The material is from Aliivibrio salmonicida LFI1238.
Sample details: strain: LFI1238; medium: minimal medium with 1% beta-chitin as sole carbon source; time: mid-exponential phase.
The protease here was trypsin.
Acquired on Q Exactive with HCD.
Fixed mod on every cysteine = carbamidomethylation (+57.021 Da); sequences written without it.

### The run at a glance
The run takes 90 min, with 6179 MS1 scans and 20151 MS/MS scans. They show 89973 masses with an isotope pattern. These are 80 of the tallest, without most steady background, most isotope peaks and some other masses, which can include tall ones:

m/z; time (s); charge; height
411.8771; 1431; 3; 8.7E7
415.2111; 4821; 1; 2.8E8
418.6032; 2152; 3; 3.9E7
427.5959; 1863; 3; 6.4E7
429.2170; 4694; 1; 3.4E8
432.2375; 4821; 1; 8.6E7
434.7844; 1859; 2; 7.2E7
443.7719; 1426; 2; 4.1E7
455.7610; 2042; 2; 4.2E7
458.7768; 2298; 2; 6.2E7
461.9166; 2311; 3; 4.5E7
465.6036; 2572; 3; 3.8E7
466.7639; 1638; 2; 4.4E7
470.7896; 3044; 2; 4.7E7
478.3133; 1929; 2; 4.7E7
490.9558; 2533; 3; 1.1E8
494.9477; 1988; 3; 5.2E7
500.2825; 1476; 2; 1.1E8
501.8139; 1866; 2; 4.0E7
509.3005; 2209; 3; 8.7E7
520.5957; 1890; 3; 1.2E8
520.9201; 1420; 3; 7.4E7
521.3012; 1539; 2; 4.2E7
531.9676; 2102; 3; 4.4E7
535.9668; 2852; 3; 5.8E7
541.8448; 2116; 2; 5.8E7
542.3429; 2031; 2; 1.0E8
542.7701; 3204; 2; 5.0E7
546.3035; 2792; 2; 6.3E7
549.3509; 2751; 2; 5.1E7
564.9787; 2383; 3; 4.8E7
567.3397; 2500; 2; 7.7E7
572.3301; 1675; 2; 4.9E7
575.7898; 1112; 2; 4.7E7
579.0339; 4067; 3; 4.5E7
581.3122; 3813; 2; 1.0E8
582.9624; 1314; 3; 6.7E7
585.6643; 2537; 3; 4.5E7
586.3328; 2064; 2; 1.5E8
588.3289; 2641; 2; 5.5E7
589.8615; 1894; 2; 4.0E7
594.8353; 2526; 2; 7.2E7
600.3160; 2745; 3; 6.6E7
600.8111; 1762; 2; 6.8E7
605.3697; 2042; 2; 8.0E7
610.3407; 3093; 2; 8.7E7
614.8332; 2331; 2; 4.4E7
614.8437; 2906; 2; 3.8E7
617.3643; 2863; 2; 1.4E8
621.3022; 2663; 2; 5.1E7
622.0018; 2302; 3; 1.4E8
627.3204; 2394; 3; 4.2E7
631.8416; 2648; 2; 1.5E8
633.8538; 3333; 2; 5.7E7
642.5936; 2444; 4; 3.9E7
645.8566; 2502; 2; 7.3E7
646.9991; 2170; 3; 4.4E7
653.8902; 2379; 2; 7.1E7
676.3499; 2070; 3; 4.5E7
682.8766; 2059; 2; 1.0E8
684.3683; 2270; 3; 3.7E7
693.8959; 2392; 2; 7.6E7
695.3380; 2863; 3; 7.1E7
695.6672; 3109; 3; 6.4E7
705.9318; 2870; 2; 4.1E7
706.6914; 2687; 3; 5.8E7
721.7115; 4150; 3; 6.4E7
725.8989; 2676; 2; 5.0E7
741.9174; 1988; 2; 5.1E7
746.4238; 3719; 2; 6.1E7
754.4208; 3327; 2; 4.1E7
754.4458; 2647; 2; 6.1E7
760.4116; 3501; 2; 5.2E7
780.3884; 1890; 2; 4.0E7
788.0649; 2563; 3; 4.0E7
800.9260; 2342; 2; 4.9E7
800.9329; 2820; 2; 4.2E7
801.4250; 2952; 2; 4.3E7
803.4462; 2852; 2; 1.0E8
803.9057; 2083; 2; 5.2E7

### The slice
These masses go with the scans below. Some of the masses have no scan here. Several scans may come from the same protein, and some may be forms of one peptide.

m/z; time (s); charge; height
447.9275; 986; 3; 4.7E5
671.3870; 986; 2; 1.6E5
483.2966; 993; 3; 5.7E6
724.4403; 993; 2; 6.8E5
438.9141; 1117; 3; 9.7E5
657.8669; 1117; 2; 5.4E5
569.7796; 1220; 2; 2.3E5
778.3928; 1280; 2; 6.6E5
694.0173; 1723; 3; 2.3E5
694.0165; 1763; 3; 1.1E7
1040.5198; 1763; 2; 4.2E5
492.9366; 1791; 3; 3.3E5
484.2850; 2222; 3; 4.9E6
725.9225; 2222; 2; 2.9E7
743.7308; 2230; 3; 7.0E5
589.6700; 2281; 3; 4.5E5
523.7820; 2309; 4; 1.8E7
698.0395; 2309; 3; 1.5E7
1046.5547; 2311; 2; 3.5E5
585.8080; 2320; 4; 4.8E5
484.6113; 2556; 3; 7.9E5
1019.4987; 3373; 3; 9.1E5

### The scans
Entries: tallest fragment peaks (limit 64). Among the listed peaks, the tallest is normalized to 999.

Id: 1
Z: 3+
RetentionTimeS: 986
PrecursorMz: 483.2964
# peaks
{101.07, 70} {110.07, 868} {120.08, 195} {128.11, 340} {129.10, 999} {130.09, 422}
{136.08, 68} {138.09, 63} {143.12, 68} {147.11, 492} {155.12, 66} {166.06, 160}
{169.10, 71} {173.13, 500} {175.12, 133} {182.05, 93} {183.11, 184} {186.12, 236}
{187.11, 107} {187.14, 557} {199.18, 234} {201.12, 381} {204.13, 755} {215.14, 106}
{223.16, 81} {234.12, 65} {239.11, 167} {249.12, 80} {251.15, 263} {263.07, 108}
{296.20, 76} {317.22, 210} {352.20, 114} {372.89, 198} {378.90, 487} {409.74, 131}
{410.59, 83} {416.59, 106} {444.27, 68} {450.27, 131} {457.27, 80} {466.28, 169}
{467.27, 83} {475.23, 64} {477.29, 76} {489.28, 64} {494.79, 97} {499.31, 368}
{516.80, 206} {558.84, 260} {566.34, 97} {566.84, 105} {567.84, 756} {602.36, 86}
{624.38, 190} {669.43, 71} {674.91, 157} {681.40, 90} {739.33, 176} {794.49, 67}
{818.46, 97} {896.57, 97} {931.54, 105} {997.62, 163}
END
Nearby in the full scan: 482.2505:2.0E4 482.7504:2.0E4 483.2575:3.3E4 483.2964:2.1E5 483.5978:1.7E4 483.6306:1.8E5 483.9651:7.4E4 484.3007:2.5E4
Explained peaks: {"147.11": "y1 +K", "204.13": "y2 +G", "317.22": "y3 +I", "669.43": "y7", "896.57": "y9 +AR", "997.62": "y10 +T", "499.31": "y10^2", "567.84": "y11^2 +H", "378.90": "y11^3", "624.38": "y12^2 +I", "416.59": "y12^3", "674.91": "y13^2 +T", "450.27": "y13^3", "201.12": "b2 +VT", "467.27": "b9^2", "516.80": "b10^2 +V", "566.34": "b11^2 +V", "129.10": "y1-H2O", "130.09": "y1-NH3", "186.12": "y2-H2O", "187.11": "y2-NH3", "558.84": "y11-H2O^2", "183.11": "b2-H2O", "296.20": "b3-H2O", "173.13": "a2", "477.29": "precursor-H2O^3", "187.14": "internal-TI-CO", "215.14": "internal-TI", "223.16": "internal-IH-CO", "239.11": "internal-HT", "251.15": "internal-IH", "352.20": "internal-TIH", "110.07": "Imm-H", "566.84": "b11^2 13C"}
Top candidate: VTIHTARPGVVIGK (confident, 99%)
Protein: Small ribosomal subunit protein uS3 (rpsC, B6EPT1)

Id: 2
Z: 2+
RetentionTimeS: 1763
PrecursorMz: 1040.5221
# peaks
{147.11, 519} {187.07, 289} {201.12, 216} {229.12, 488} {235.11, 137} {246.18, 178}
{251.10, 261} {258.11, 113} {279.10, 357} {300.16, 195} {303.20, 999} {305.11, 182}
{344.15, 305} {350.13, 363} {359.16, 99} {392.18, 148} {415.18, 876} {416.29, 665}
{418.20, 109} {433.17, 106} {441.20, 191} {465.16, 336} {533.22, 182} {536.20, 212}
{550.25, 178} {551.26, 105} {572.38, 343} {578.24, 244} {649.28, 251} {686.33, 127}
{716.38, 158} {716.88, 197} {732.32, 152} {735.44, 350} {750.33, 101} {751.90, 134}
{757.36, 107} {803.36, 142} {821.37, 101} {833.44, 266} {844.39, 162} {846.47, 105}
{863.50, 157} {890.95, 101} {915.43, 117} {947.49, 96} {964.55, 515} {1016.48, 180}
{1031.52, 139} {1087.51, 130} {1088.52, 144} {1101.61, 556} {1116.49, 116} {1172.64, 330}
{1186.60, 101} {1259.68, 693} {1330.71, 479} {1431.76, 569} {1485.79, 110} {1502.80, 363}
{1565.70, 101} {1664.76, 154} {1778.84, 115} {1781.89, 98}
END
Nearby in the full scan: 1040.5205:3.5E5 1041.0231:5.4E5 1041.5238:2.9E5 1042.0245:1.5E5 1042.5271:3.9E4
Explained peaks: {"147.11": "y1 +K", "246.18": "y2 +V", "303.20": "y3 +G", "416.29": "y4 +I", "572.38": "y6 +GV", "735.44": "y7 +Y", "863.50": "y8 +Q", "964.55": "y9 +T", "1101.61": "y10 +H", "1172.64": "y11 +A", "1259.68": "y12 +S", "1330.71": "y13 +A", "1431.76": "y14 +T", "716.38": "y14^2", "1502.80": "y15 +A", "751.90": "y15^2", "833.44": "y16^2 +Y", "890.95": "y17^2 +D", "947.49": "y18^2 +I", "187.07": "b2 +AD", "300.16": "b3 +I", "415.18": "b4 +D", "578.24": "b5 +Y", "649.28": "b6 +A", "750.33": "b7 +T", "821.37": "b8 +A", "1116.49": "b11 +SAH", "1565.70": "b15", "1664.76": "b16 +V", "846.47": "y8-NH3", "732.32": "b7-H2O", "803.36": "b8-H2O", "550.25": "a5", "1031.52": "precursor-H2O^2", "201.12": "internal-DI-CO", "229.12": "internal-DI", "235.11": "internal-YA", "251.10": "internal-DY-CO", "279.10": "internal-DY", "344.15": "internal-DID", "350.13": "internal-DYA", "392.18": "internal-IDY", "716.88": "y14^2 13C"}
Top candidate: ADIDYATASAHTQYGVIGVK (confident, 99%)
Protein: Small ribosomal subunit protein uS3 (rpsC, B6EPT1)

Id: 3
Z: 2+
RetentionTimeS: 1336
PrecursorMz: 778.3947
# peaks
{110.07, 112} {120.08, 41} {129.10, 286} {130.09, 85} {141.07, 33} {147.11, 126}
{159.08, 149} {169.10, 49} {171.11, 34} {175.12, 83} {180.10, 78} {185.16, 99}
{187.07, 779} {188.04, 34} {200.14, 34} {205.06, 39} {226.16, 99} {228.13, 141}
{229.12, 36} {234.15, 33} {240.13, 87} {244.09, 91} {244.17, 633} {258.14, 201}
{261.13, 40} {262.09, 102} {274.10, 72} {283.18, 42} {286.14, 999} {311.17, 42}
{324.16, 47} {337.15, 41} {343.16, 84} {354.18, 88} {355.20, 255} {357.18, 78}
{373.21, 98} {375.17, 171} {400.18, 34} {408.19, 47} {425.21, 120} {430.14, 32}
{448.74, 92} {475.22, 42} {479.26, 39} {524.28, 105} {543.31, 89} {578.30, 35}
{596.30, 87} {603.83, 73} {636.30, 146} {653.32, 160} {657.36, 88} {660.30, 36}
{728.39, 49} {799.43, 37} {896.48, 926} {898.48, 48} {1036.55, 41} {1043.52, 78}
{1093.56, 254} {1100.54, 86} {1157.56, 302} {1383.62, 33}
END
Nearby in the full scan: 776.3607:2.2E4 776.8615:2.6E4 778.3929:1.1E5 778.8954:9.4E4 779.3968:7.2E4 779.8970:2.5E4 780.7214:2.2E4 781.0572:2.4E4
Explained peaks: {"147.11": "y1 +K", "244.17": "y2 +P", "373.21": "y3 +E", "543.31": "y5 +AV", "657.36": "y6 +N", "728.39": "y7 +A", "799.43": "y8 +A", "896.48": "y9 +P", "448.74": "y9^2", "1043.52": "y10 +M[+15.9949]", "1100.54": "y11 +G", "1157.56": "y12 +G", "187.07": "b2 +GE", "286.14": "b3 +V", "660.30": "b7", "129.10": "y1-H2O", "130.09": "y1-NH3", "226.16": "y2-H2O", "355.20": "y3-H2O", "1036.55": "y11-CH4SO", "1093.56": "y12-CH4SO", "596.30": "b7-CH4SO", "159.08": "a2", "258.14": "a3", "169.10": "internal-PA", "171.11": "internal-LG", "205.06": "internal-GM[+15.9949]", "228.13": "internal-LGG", "229.12": "internal-EV", "240.13": "internal-PAA", "262.09": "internal-GGM[+15.9949]", "354.18": "internal-PAAN", "375.17": "internal-LGGM[+15.9949]", "425.21": "internal-PAANA", "524.28": "internal-PAANAV"}
Top candidate: GEVLGGM[+15.9949]PAANAVEPK (confident, 99%)
Protein: Small ribosomal subunit protein uS3 (rpsC, B6EPT1)

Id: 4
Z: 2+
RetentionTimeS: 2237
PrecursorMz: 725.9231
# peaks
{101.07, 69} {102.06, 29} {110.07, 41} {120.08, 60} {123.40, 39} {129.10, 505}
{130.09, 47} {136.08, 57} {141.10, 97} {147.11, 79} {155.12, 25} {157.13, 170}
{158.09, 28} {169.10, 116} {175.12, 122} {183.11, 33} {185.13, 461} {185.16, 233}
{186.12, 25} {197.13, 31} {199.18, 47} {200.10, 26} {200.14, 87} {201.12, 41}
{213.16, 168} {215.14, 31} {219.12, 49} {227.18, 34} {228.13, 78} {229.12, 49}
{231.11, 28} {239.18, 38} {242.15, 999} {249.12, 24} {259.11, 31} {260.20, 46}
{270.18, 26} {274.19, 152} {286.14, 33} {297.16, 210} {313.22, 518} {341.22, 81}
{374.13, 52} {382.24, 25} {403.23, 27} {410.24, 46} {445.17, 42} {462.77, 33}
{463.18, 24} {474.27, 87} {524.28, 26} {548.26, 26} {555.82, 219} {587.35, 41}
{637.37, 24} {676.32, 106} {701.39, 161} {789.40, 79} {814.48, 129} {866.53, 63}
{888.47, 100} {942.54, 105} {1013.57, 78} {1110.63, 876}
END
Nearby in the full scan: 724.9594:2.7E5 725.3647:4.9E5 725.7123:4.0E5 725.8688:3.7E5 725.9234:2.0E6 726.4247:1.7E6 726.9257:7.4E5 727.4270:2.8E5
Explained peaks: {"175.12": "y1 +R", "274.19": "y2 +V", "403.23": "y3 +E", "474.27": "y4 +A", "587.35": "y5 +I", "701.39": "y6 +N", "814.48": "y7 +I", "942.54": "y8 +Q", "1013.57": "y9 +A", "1110.63": "y10 +P", "555.82": "y10^2", "185.13": "b2 +IA", "242.15": "b3 +G", "341.22": "b4 +V", "637.37": "b7 +PAQ", "158.09": "y1-NH3", "462.77": "y8-H2O^2", "157.13": "a2", "313.22": "a4", "141.10": "internal-PA-CO", "169.10": "internal-PA", "197.13": "internal-VP", "200.10": "internal-AQ", "200.14": "internal-IN-CO", "201.12": "internal-EV-CO", "228.13": "internal-IN", "229.12": "internal-EV", "297.16": "internal-PAQ", "410.24": "internal-PAQI", "524.28": "internal-PAQIN", "101.07": "Imm-Q", "102.06": "Imm-E"}
Top candidate: IAGVPAQINIAEVR (confident, 99%)
Protein: Small ribosomal subunit protein uS3 (rpsC, B6EPT1)

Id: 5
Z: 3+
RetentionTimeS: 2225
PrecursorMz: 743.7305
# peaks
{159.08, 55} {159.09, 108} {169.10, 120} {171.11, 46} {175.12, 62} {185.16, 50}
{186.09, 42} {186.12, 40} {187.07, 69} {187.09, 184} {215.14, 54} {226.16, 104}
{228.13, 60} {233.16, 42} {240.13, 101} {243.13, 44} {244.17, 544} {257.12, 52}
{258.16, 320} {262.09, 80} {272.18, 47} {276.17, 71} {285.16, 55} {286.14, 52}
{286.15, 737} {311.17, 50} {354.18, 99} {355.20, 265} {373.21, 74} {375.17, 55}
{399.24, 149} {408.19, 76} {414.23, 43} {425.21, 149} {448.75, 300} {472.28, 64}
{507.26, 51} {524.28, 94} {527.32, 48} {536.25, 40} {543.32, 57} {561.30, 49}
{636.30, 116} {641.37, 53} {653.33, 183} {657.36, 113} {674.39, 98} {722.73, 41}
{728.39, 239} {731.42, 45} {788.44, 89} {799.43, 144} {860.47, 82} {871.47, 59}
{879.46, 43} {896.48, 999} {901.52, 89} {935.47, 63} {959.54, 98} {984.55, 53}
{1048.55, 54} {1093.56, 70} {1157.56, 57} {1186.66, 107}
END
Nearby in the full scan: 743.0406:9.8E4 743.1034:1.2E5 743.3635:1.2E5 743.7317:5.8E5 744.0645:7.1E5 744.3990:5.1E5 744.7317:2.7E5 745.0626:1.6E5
Compared with scan 3, this peptide measures about 673.39 Da heavier. Shared peaks include that scan's y3, y5, y6, y7, y8, y9, y9^2 and y12. Moved by the same mass: that scan's b2 to 860.47 (b7 here), b3 to 959.54 (b8 here).
Explained peaks: {"244.17": "y2 +PK", "373.21": "y3 +E", "472.28": "y4 +V", "543.32": "y5 +A", "657.36": "y6 +N", "728.39": "y7 +A", "799.43": "y8 +A", "896.48": "y9 +P", "448.75": "y9^2", "1157.56": "y12 +GGM[+15.9949]", "286.15": "b2 +VW", "399.24": "b3 +I", "860.47": "b7", "959.54": "b8 +V", "1186.66": "b11 +LGG", "879.46": "b17^2", "226.16": "y2-H2O", "355.20": "y3-H2O", "1093.56": "y12-CH4SO", "258.16": "a2", "159.08": "internal-GE-CO", "169.10": "internal-PA", "171.11": "internal-LG", "186.09": "internal-AN", "186.12": "internal-KG", "187.07": "internal-GE", "228.13": "internal-LGG", "240.13": "internal-PAA", "257.12": "internal-AAN", "262.09": "internal-GGM[+15.9949]", "276.17": "internal-FK", "285.16": "internal-NAV", "286.14": "internal-GEV", "354.18": "internal-PAAN", "375.17": "internal-LGGM[+15.9949]", "414.23": "internal-KGEV", "425.21": "internal-PAANA", "524.28": "internal-PAANAV", "159.09": "Imm-W"}
Top candidate: VWIFKGEVLGGM[+15.9949]PAANAVEPK (confident, 99%)
Protein: Small ribosomal subunit protein uS3 (rpsC, B6EPT1)

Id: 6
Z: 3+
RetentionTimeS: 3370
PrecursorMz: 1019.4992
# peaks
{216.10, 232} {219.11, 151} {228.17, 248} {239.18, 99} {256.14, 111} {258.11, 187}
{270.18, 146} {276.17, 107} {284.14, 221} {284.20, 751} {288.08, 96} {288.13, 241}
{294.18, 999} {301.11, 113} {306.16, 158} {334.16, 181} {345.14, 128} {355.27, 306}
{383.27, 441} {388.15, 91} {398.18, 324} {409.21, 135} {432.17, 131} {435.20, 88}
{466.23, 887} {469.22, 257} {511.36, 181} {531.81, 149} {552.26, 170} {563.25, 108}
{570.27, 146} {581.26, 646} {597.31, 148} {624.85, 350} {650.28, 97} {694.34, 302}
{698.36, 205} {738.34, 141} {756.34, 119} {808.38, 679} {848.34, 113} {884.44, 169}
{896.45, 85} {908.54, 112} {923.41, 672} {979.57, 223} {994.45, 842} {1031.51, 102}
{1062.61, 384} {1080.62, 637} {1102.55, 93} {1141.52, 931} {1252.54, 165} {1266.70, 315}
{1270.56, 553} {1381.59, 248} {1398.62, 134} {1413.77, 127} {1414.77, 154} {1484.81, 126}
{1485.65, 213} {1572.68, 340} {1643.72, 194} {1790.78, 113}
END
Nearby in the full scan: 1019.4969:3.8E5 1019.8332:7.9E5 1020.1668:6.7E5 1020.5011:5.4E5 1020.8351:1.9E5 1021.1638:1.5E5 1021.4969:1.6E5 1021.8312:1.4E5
Explained peaks: {"294.18": "y2 +FK", "409.21": "y3 +D", "466.23": "y4 +G", "581.26": "y5 +D", "694.34": "y6 +L", "808.38": "y7 +N", "923.41": "y8 +D", "994.45": "y9 +A", "1141.52": "y10 +F", "1270.56": "y11 +E", "1398.62": "y12 +Q", "1485.65": "y13 +S", "1572.68": "y14 +S", "1643.72": "y15 +A", "1790.78": "y16 +F", "284.20": "b3 +LGI", "383.27": "b4 +V", "511.36": "b5 +K", "908.54": "b8 +PWN", "979.57": "b9 +A", "1080.62": "b10 +T", "1266.70": "b11 +W", "1413.77": "b12 +F", "1484.81": "b13 +A", "276.17": "y2-H2O", "563.25": "y5-H2O", "1252.54": "y11-H2O", "1381.59": "y12-NH3", "1062.61": "b10-H2O", "531.81": "b10-H2O^2", "624.85": "b11-H2O^2", "355.27": "a4", "216.10": "internal-SQ", "219.11": "internal-FA", "228.17": "internal-VK", "256.14": "internal-PW-CO", "258.11": "internal-QE", "270.18": "internal-GIV", "284.14": "internal-PW", "288.08": "internal-DGD", "288.13": "internal-TW", "301.11": "internal-ADN", "306.16": "internal-WF-CO", "334.16": "internal-WF", "345.14": "internal-SQE", "398.18": "internal-PWN", "432.17": "internal-SSQE", "435.20": "internal-TWF", "469.22": "internal-PWNA", "570.27": "internal-PWNAT", "756.34": "internal-PWNATW", "1414.77": "b12 13C"}
Top candidate: LGIVKPWNATWFASSQEFADNLDGDFK (confident, 99%)
Protein: Small ribosomal subunit protein uS3 (rpsC, B6EPT1)

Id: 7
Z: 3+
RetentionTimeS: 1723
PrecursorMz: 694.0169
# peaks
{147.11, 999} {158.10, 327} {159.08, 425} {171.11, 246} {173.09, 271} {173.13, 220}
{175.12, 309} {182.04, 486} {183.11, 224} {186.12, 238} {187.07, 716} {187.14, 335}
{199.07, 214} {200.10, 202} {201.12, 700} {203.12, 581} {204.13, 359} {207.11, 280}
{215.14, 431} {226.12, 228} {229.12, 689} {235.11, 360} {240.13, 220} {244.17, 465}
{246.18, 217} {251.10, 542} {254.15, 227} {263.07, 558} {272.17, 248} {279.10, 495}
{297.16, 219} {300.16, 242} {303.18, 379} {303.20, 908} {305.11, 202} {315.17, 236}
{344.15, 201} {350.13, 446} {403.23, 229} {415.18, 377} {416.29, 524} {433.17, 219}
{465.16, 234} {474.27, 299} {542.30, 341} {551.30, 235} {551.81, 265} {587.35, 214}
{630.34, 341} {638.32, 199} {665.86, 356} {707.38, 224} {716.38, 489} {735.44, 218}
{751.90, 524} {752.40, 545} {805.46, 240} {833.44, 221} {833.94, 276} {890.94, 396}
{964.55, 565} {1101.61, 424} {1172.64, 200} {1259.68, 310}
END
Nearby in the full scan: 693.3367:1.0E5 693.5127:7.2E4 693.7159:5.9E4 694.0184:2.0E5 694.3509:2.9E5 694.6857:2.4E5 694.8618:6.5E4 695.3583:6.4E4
Same neutral mass as scan 2, at another charge. Shared peaks include that scan's y9, y10, y11, y12, y14^2, y15^2, y16^2 and y17^2.
Explained peaks: {"147.11": "y1 +K", "246.18": "y2 +V", "303.20": "y3 +G", "416.29": "y4 +I", "735.44": "y7 +YGV", "964.55": "y9 +TQ", "1101.61": "y10 +H", "551.30": "y10^2", "1172.64": "y11 +A", "1259.68": "y12 +S", "630.34": "y12^2", "665.86": "y13^2 +A", "716.38": "y14^2 +T", "751.90": "y15^2 +A", "833.44": "y16^2 +Y", "890.94": "y17^2 +D", "187.07": "b2 +AD", "300.16": "b3 +I", "415.18": "b4 +D", "474.27": "y9-NH3^2", "542.30": "y10-H2O^2", "707.38": "y14-H2O^2", "159.08": "a2", "171.11": "internal-IG", "173.09": "internal-AT", "201.12": "internal-DI-CO", "207.11": "internal-YA-CO", "229.12": "internal-DI", "235.11": "internal-YA", "251.10": "internal-DY-CO", "279.10": "internal-DY", "344.15": "internal-DID", "350.13": "internal-DYA", "551.81": "y10^2 13C", "752.40": "y15^2 13C", "833.94": "y16^2 13C"}
Top candidate: ADIDYATASAHTQYGVIGVK (confident, 99%)
Protein: Small ribosomal subunit protein uS3 (rpsC, B6EPT1)

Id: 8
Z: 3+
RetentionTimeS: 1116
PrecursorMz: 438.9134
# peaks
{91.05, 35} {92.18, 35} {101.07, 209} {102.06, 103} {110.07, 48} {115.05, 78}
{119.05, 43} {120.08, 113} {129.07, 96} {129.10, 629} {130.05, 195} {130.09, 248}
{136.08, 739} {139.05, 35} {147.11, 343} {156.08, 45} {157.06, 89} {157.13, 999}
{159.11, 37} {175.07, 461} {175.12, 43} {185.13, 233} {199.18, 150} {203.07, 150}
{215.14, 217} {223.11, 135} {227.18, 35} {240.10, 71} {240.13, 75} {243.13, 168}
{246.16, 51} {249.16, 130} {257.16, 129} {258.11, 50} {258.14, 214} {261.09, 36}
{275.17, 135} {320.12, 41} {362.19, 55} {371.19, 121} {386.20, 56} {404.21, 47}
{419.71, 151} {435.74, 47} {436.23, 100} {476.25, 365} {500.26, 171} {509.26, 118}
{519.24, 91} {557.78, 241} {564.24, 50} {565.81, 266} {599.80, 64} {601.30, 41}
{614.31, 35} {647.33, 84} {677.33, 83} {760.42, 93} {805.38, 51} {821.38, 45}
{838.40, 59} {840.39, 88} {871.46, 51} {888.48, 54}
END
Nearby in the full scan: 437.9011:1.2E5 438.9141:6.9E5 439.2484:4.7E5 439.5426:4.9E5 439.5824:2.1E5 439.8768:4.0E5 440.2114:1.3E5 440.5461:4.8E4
Explained peaks: {"147.11": "y1 +K", "275.17": "y2 +Q", "404.21": "y3 +E", "519.24": "y4 +D", "647.33": "y5 +K", "760.42": "y6 +L", "888.48": "y7 +Q", "509.26": "y8^2 +E", "565.81": "y9^2 +I", "185.13": "b2 +AL", "129.10": "y1-H2O", "130.09": "y1-NH3", "257.16": "y2-H2O", "258.14": "y2-NH3", "386.20": "y3-H2O", "871.46": "y7-NH3", "435.74": "y7-H2O^2", "436.23": "y7-NH3^2", "500.26": "y8-H2O^2", "157.13": "a2", "371.19": "internal-IEQ", "101.07": "Imm-Q", "102.06": "Imm-E"}
Top candidate: ALIEQLKDEQK (confident, 99%)
Protein: Glutamyl-tRNA amidotransferase (VSAL_I2695, B6EM16)

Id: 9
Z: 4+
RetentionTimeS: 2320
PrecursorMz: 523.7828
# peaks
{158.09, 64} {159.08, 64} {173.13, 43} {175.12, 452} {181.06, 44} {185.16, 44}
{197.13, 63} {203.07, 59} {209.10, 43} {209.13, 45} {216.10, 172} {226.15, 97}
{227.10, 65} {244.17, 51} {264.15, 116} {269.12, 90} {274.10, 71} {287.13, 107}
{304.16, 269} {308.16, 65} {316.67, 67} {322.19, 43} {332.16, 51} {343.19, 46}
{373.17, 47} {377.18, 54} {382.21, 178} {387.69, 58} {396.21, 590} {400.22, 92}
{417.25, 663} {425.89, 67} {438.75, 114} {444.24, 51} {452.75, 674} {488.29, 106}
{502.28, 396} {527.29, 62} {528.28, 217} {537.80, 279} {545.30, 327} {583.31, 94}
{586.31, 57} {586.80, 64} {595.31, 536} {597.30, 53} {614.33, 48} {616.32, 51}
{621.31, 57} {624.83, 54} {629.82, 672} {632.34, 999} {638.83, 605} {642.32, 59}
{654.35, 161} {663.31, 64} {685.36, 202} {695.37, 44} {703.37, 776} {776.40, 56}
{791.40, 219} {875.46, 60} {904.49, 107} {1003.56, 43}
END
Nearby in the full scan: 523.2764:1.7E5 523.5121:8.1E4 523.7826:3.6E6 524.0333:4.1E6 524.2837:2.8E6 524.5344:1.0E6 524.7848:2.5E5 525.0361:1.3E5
Explained peaks: {"175.12": "y1 +R", "304.16": "y2 +E", "417.25": "y3 +L", "209.13": "y3^2", "545.30": "y4 +Q", "632.34": "y5 +S", "316.67": "y5^2", "703.37": "y6 +A", "226.15": "b2 +KP", "583.31": "b5 +ELD", "654.35": "b6 +A", "791.40": "b7 +H", "396.21": "b7^2", "904.49": "b8 +L", "452.75": "b8^2", "1003.56": "b9 +V", "502.28": "b9^2", "537.80": "b10^2 +A", "595.31": "b11^2 +D", "638.83": "b12^2 +S", "695.37": "b13^2 +I", "158.09": "y1-NH3", "287.13": "y2-NH3", "400.22": "y3-NH3", "527.29": "y4-H2O", "528.28": "y4-NH3", "264.15": "y4-H2O^2", "614.33": "y5-H2O", "308.16": "y5-NH3^2", "685.36": "y6-H2O", "343.19": "y6-H2O^2", "387.69": "b7-NH3^2", "444.24": "b8-NH3^2", "586.31": "b11-H2O^2", "586.80": "b11-NH3^2", "629.82": "b12-H2O^2", "159.08": "internal-AS", "203.07": "internal-DS", "209.10": "internal-AH", "216.10": "internal-SQ", "227.10": "internal-PE", "274.10": "internal-ADS", "322.19": "internal-AHL", "373.17": "internal-VADS", "663.31": "internal-PELDAH"}
Top candidate: KPELDAHLVADSIASQLER (confident, 99%)
Protein: Small ribosomal subunit protein uS3 (rpsC, B6EPT1)

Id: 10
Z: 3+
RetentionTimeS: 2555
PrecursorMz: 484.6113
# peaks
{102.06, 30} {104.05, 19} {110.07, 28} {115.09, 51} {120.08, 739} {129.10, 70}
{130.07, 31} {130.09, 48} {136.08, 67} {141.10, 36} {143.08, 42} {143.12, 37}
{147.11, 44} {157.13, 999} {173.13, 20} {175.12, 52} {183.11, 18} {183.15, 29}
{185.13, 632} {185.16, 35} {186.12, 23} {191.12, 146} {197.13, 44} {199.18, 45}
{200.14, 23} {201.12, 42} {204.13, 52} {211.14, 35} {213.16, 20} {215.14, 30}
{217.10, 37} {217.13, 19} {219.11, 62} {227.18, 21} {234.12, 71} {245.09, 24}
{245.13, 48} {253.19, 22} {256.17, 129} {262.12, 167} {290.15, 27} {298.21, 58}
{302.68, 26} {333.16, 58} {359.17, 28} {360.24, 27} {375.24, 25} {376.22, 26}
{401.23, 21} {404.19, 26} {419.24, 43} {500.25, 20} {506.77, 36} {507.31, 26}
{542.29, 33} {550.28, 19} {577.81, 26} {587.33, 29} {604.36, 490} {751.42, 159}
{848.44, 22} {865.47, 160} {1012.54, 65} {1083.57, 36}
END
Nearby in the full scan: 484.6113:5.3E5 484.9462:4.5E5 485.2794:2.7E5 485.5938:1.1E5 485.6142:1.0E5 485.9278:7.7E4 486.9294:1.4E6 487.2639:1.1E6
Explained peaks: none
Top candidate: not identified

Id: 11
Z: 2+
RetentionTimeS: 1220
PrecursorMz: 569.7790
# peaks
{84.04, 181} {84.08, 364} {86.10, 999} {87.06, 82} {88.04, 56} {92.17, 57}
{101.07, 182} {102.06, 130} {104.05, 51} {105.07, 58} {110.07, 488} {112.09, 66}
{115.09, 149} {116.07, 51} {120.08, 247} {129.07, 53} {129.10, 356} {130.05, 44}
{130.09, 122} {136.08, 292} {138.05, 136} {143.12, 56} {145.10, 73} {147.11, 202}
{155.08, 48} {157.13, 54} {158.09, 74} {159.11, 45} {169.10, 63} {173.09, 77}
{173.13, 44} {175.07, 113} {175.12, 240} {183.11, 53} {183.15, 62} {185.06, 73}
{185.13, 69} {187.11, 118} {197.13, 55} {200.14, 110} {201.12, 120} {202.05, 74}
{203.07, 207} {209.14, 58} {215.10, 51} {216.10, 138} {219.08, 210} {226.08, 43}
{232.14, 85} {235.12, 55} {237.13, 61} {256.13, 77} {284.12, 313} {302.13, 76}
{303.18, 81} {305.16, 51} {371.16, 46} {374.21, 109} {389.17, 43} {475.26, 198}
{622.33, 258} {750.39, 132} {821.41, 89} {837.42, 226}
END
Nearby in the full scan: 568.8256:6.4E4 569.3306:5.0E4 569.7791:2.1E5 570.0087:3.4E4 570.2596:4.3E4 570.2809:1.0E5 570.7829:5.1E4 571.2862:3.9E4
Explained peaks: {"175.12": "y1 +R", "232.14": "y2 +G", "303.18": "y3 +A", "374.21": "y4 +A", "475.26": "y5 +T", "622.33": "y6 +F", "750.39": "y7 +Q", "837.42": "y8 +S", "203.07": "b2 +DS", "302.13": "b3 +V", "389.17": "b4 +S", "158.09": "y1-NH3", "185.06": "b2-H2O", "284.12": "b3-H2O", "371.16": "b4-H2O", "88.04": "a1", "175.07": "a2", "84.04": "Imm-Q-NH3", "101.07": "Imm-Q", "112.09": "Imm-R-NH3", "120.08": "Imm-F"}
Top candidate: DSVSQFTAAGR (confident, 99%)
Protein: Glutamyl-tRNA amidotransferase (VSAL_I2695, B6EM16)

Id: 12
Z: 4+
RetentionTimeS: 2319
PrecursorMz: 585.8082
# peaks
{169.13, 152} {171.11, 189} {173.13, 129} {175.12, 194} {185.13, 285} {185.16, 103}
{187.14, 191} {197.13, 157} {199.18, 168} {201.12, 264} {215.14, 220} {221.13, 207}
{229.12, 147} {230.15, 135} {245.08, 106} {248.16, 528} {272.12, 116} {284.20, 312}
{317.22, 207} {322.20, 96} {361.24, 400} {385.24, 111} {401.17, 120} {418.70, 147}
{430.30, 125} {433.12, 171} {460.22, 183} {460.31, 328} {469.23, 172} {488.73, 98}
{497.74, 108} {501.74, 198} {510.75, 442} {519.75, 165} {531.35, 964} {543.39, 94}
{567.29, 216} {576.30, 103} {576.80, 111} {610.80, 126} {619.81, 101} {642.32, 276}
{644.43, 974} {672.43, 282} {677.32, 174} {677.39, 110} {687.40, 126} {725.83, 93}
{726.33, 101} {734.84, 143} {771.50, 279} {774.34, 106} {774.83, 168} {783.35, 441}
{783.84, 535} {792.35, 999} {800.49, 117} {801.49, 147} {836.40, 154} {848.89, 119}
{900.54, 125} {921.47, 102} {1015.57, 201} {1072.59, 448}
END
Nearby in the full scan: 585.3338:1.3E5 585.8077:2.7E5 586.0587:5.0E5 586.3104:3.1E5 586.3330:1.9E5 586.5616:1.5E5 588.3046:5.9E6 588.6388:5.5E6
Explained peaks: {"248.16": "y2 +TK", "361.24": "y3 +L", "460.31": "y4 +V", "531.35": "y5 +A", "644.43": "y6 +I", "642.32": "b5", "836.40": "b7 +GH", "418.70": "b7^2", "469.23": "b8^2 +T", "519.75": "b9^2 +T", "576.30": "b10^2 +L", "619.81": "b11^2 +S", "677.32": "b12^2 +D", "734.84": "b13^2 +D", "792.35": "b14^2 +D", "848.89": "b15^2 +I", "230.15": "y2-H2O", "460.22": "b8-H2O^2", "510.75": "b9-H2O^2", "567.29": "b10-H2O^2", "610.80": "b11-H2O^2", "725.83": "b13-H2O^2", "726.33": "b13-NH3^2", "783.35": "b14-H2O^2", "783.84": "b14-NH3^2", "171.11": "internal-AV", "173.13": "internal-LS-CO", "185.13": "internal-IA", "187.14": "internal-TL-CO", "197.13": "internal-TL-H2O", "201.12": "internal-LS", "215.14": "internal-TL", "229.12": "internal-ID", "284.20": "internal-IAV", "385.24": "internal-AVLT", "433.12": "internal-SDDD", "576.80": "b10^2 13C"}
Top candidate: QREIDGHTTLSDDDIIAVLTK (confident, 99%)
Protein: Glutamyl-tRNA amidotransferase (VSAL_I2695, B6EM16)

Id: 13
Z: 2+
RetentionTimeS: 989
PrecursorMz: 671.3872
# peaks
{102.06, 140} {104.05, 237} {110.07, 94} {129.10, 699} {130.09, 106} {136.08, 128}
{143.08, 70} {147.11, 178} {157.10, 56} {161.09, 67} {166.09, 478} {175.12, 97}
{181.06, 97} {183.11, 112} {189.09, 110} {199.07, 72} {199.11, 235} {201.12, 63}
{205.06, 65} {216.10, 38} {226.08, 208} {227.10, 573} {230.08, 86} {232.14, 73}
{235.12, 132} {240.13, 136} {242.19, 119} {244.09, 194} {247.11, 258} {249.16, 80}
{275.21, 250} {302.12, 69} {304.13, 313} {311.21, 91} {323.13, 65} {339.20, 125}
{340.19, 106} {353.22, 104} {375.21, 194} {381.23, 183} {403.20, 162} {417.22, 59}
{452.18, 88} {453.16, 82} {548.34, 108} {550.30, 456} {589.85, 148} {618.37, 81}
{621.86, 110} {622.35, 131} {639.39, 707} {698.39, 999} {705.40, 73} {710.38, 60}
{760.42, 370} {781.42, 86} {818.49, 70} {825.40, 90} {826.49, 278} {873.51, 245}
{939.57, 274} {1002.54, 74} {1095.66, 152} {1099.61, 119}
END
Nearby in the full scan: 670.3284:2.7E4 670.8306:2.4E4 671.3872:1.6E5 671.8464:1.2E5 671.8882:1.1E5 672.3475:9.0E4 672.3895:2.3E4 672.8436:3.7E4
Explained peaks: {"175.12": "y1 +R", "232.14": "y2 +G", "698.39": "y6", "826.49": "y7 +K", "939.57": "y8 +L", "1095.66": "y10 +GV", "548.34": "y10^2", "621.86": "y11^2 +M[+15.9949]", "247.11": "b2 +VM[+15.9949]", "304.13": "b3 +G", "403.20": "b4 +V", "589.85": "y11-CH4SO^2", "183.11": "b2-CH4SO", "240.13": "b3-CH4SO", "339.20": "b4-CH4SO", "375.21": "a4", "639.39": "precursor-CH4SO^2", "417.22": "internal-M[+15.9949]GVL", "104.05": "Imm-M", "622.35": "y11^2 13C"}
Top candidate: VM[+15.9949]GVLKPQIQGR (confident, 99%)
Protein: Glutamyl-tRNA amidotransferase (VSAL_I2695, B6EM16)
Another precursor seems to contribute: ENPEIGAELDKK [z=2] - y1 147.11, b2 244.09, y2 275.21, y7 760.42, y8 873.51, y9 1002.54, y10 1099.61

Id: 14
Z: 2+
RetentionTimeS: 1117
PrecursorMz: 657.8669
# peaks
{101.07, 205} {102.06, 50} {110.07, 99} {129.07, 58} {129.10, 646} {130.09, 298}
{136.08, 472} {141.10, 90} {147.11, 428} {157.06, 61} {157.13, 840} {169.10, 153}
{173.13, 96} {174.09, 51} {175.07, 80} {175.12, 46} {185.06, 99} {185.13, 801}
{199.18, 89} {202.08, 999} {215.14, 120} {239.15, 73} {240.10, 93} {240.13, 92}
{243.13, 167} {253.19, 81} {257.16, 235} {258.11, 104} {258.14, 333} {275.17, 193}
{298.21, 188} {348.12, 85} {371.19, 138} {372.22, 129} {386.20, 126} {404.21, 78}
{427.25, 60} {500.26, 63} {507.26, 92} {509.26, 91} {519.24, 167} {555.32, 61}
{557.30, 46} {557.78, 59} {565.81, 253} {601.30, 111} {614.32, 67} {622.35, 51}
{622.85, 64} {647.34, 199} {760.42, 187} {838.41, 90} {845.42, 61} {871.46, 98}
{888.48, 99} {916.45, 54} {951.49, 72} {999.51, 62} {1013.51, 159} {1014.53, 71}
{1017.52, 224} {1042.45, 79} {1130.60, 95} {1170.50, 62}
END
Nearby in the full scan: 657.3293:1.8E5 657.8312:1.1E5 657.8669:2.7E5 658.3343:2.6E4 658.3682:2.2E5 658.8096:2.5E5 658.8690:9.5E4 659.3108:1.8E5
The same neutral mass as scan 8, in a different charge state and at about the same time. The peaks in common include that scan's y2, y3, y4, y5, y6, y7, y8^2 and y9^2.
Explained peaks: {"147.11": "y1 +K", "275.17": "y2 +Q", "404.21": "y3 +E", "519.24": "y4 +D", "647.34": "y5 +K", "760.42": "y6 +L", "888.48": "y7 +Q", "1017.52": "y8 +E", "509.26": "y8^2", "1130.60": "y9 +I", "565.81": "y9^2", "622.35": "y10^2 +L", "185.13": "b2 +AL", "298.21": "b3 +I", "427.25": "b4 +E", "555.32": "b5 +Q", "129.10": "y1-H2O", "130.09": "y1-NH3", "257.16": "y2-H2O", "258.14": "y2-NH3", "386.20": "y3-H2O", "871.46": "y7-NH3", "999.51": "y8-H2O", "500.26": "y8-H2O^2", "557.30": "y9-NH3^2", "157.13": "a2", "215.14": "internal-IE-CO", "240.10": "internal-EQ-H2O", "243.13": "internal-IE", "258.11": "internal-EQ", "371.19": "internal-IEQ", "101.07": "Imm-Q", "102.06": "Imm-E", "622.85": "y10^2 13C"}
Top candidate: ALIEQLKDEQK (confident, 99%)
Protein: Glutamyl-tRNA amidotransferase (VSAL_I2695, B6EM16)
Another precursor seems to contribute: SNVPALEACPQK [z=2] - b2 202.08, y3 372.22, y7 845.42, y8 916.45, y9 1013.51

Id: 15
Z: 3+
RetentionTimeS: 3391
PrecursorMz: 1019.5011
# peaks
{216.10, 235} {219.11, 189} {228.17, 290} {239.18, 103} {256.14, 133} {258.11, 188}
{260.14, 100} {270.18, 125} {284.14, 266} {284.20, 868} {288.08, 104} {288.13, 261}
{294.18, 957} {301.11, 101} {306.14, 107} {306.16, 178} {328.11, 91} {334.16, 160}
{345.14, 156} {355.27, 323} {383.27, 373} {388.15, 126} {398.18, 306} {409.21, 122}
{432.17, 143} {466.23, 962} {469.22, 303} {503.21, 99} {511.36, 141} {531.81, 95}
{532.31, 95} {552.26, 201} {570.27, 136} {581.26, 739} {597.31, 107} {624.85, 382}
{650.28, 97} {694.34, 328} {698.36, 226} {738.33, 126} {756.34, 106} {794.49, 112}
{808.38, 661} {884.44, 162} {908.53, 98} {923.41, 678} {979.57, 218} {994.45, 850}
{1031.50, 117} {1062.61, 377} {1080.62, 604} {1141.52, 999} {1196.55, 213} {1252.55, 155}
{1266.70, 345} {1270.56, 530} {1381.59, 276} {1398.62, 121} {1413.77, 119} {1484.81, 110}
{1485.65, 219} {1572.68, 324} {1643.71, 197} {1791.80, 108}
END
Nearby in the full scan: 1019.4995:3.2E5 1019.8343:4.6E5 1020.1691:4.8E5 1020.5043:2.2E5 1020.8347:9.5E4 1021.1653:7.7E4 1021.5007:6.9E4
Same precursor as scan 6 and at about the same time. The peaks in common include scan 6's y8, y9, y10, y11, y12, y13, y14 and y15.
Explained peaks: {"294.18": "y2 +FK", "409.21": "y3 +D", "466.23": "y4 +G", "581.26": "y5 +D", "694.34": "y6 +L", "808.38": "y7 +N", "923.41": "y8 +D", "994.45": "y9 +A", "1141.52": "y10 +F", "1270.56": "y11 +E", "1398.62": "y12 +Q", "1485.65": "y13 +S", "1572.68": "y14 +S", "1643.71": "y15 +A", "284.20": "b3 +LGI", "383.27": "b4 +V", "511.36": "b5 +K", "794.49": "b7 +PW", "908.53": "b8 +N", "979.57": "b9 +A", "1080.62": "b10 +T", "1266.70": "b11 +W", "1413.77": "b12 +F", "1484.81": "b13 +A", "1252.55": "y11-H2O", "1381.59": "y12-NH3", "1062.61": "b10-H2O", "531.81": "b10-H2O^2", "624.85": "b11-H2O^2", "355.27": "a4", "216.10": "internal-SQ", "219.11": "internal-FA", "228.17": "internal-VK", "256.14": "internal-PW-CO", "258.11": "internal-QE", "260.14": "internal-TW-CO", "270.18": "internal-GIV", "284.14": "internal-PW", "288.08": "internal-DGD", "288.13": "internal-TW", "301.11": "internal-ADN", "306.14": "internal-FAS", "306.16": "internal-WF-CO", "334.16": "internal-WF", "345.14": "internal-SQE", "398.18": "internal-PWN", "432.17": "internal-SSQE", "469.22": "internal-PWNA", "570.27": "internal-PWNAT", "756.34": "internal-PWNATW", "532.31": "b10-H2O^2 13C"}
Top candidate: LGIVKPWNATWFASSQEFADNLDGDFK (confident, 99%)
Protein: Small ribosomal subunit protein uS3 (rpsC, B6EPT1)

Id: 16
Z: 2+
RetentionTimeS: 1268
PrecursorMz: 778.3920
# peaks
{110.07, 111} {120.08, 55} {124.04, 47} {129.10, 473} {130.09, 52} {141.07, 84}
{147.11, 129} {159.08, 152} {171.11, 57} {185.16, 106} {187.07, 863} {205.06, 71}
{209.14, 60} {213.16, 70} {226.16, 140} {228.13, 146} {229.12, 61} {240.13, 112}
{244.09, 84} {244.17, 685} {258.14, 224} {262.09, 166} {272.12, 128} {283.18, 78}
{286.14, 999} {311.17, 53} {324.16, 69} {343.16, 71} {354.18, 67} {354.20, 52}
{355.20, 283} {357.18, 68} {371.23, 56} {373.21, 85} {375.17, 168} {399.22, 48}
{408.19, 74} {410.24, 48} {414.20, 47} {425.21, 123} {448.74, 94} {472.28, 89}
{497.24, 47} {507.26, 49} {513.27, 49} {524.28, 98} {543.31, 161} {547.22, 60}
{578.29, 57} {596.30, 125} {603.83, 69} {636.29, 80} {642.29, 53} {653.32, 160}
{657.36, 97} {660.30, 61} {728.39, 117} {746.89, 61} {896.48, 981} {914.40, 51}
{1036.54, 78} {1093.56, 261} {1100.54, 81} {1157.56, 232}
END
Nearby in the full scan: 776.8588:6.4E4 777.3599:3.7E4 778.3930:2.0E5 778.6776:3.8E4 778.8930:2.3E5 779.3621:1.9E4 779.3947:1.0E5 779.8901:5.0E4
The same precursor as scan 3. The peaks in common include scan 3's y3, y5, y6, y7, y9, y9^2, y11 and y12.
Explained peaks: {"147.11": "y1 +K", "244.17": "y2 +P", "373.21": "y3 +E", "472.28": "y4 +V", "543.31": "y5 +A", "657.36": "y6 +N", "728.39": "y7 +A", "896.48": "y9 +PA", "448.74": "y9^2", "1100.54": "y11 +GM[+15.9949]", "1157.56": "y12 +G", "187.07": "b2 +GE", "286.14": "b3 +V", "399.22": "b4 +L", "513.27": "b6 +GG", "660.30": "b7 +M[+15.9949]", "129.10": "y1-H2O", "130.09": "y1-NH3", "226.16": "y2-H2O", "355.20": "y3-H2O", "1036.54": "y11-CH4SO", "1093.56": "y12-CH4SO", "596.30": "b7-CH4SO", "642.29": "b7-H2O", "159.08": "a2", "258.14": "a3", "371.23": "a4", "171.11": "internal-LG", "185.16": "internal-VL-CO", "205.06": "internal-GM[+15.9949]", "213.16": "internal-VL", "228.13": "internal-LGG", "229.12": "internal-EV", "240.13": "internal-PAA", "262.09": "internal-GGM[+15.9949]", "354.18": "internal-PAAN", "375.17": "internal-LGGM[+15.9949]", "414.20": "internal-NAVE", "425.21": "internal-PAANA", "524.28": "internal-PAANAV"}
Top candidate: GEVLGGM[+15.9949]PAANAVEPK (confident, 99%)
Protein: Small ribosomal subunit protein uS3 (rpsC, B6EPT1)

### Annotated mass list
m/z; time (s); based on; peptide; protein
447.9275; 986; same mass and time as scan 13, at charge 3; VM[+15.9949]GVLKPQIQGR; Glutamyl-tRNA amidotransferase (B6EM16)
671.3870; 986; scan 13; VM[+15.9949]GVLKPQIQGR; Glutamyl-tRNA amidotransferase (B6EM16)
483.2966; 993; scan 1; VTIHTARPGVVIGK; rpsC
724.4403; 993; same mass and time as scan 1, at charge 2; VTIHTARPGVVIGK; rpsC
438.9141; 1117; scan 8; ALIEQLKDEQK; Glutamyl-tRNA amidotransferase (B6EM16)
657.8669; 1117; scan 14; ALIEQLKDEQK; Glutamyl-tRNA amidotransferase (B6EM16)
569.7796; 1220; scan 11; DSVSQFTAAGR; Glutamyl-tRNA amidotransferase (B6EM16)
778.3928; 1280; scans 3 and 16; GEVLGGM[+15.9949]PAANAVEPK; rpsC
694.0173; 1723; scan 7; ADIDYATASAHTQYGVIGVK; rpsC
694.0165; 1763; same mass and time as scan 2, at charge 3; ADIDYATASAHTQYGVIGVK; rpsC
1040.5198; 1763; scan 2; ADIDYATASAHTQYGVIGVK; rpsC
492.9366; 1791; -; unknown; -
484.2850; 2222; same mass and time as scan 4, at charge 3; IAGVPAQINIAEVR; rpsC
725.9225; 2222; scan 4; IAGVPAQINIAEVR; rpsC
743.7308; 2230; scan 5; VWIFKGEVLGGM[+15.9949]PAANAVEPK; rpsC
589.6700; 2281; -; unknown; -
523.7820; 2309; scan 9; KPELDAHLVADSIASQLER; rpsC
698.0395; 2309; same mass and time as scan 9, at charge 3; KPELDAHLVADSIASQLER; rpsC
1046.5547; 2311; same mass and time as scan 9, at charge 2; KPELDAHLVADSIASQLER; rpsC
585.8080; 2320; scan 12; QREIDGHTTLSDDDIIAVLTK; Glutamyl-tRNA amidotransferase (B6EM16)
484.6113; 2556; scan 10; unknown; -
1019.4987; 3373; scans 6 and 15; LGIVKPWNATWFASSQEFADNLDGDFK; rpsC

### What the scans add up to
- Scans 1, 2, 3, 4, 5, 6, 7, 9, 15 and 16: 7 peptides of Small ribosomal subunit protein uS3 (rpsC, B6EPT1). These scans cover residues 12-38, 66-79, 94-126 and 180-220 of its 232 residues.
- Scans 8, 11, 12, 13 and 14: 4 peptides of Glutamyl-tRNA amidotransferase (VSAL_I2695, B6EM16). These scans cover residues 2-12, 35-55, 62-72 and 121-132 of its 147 residues.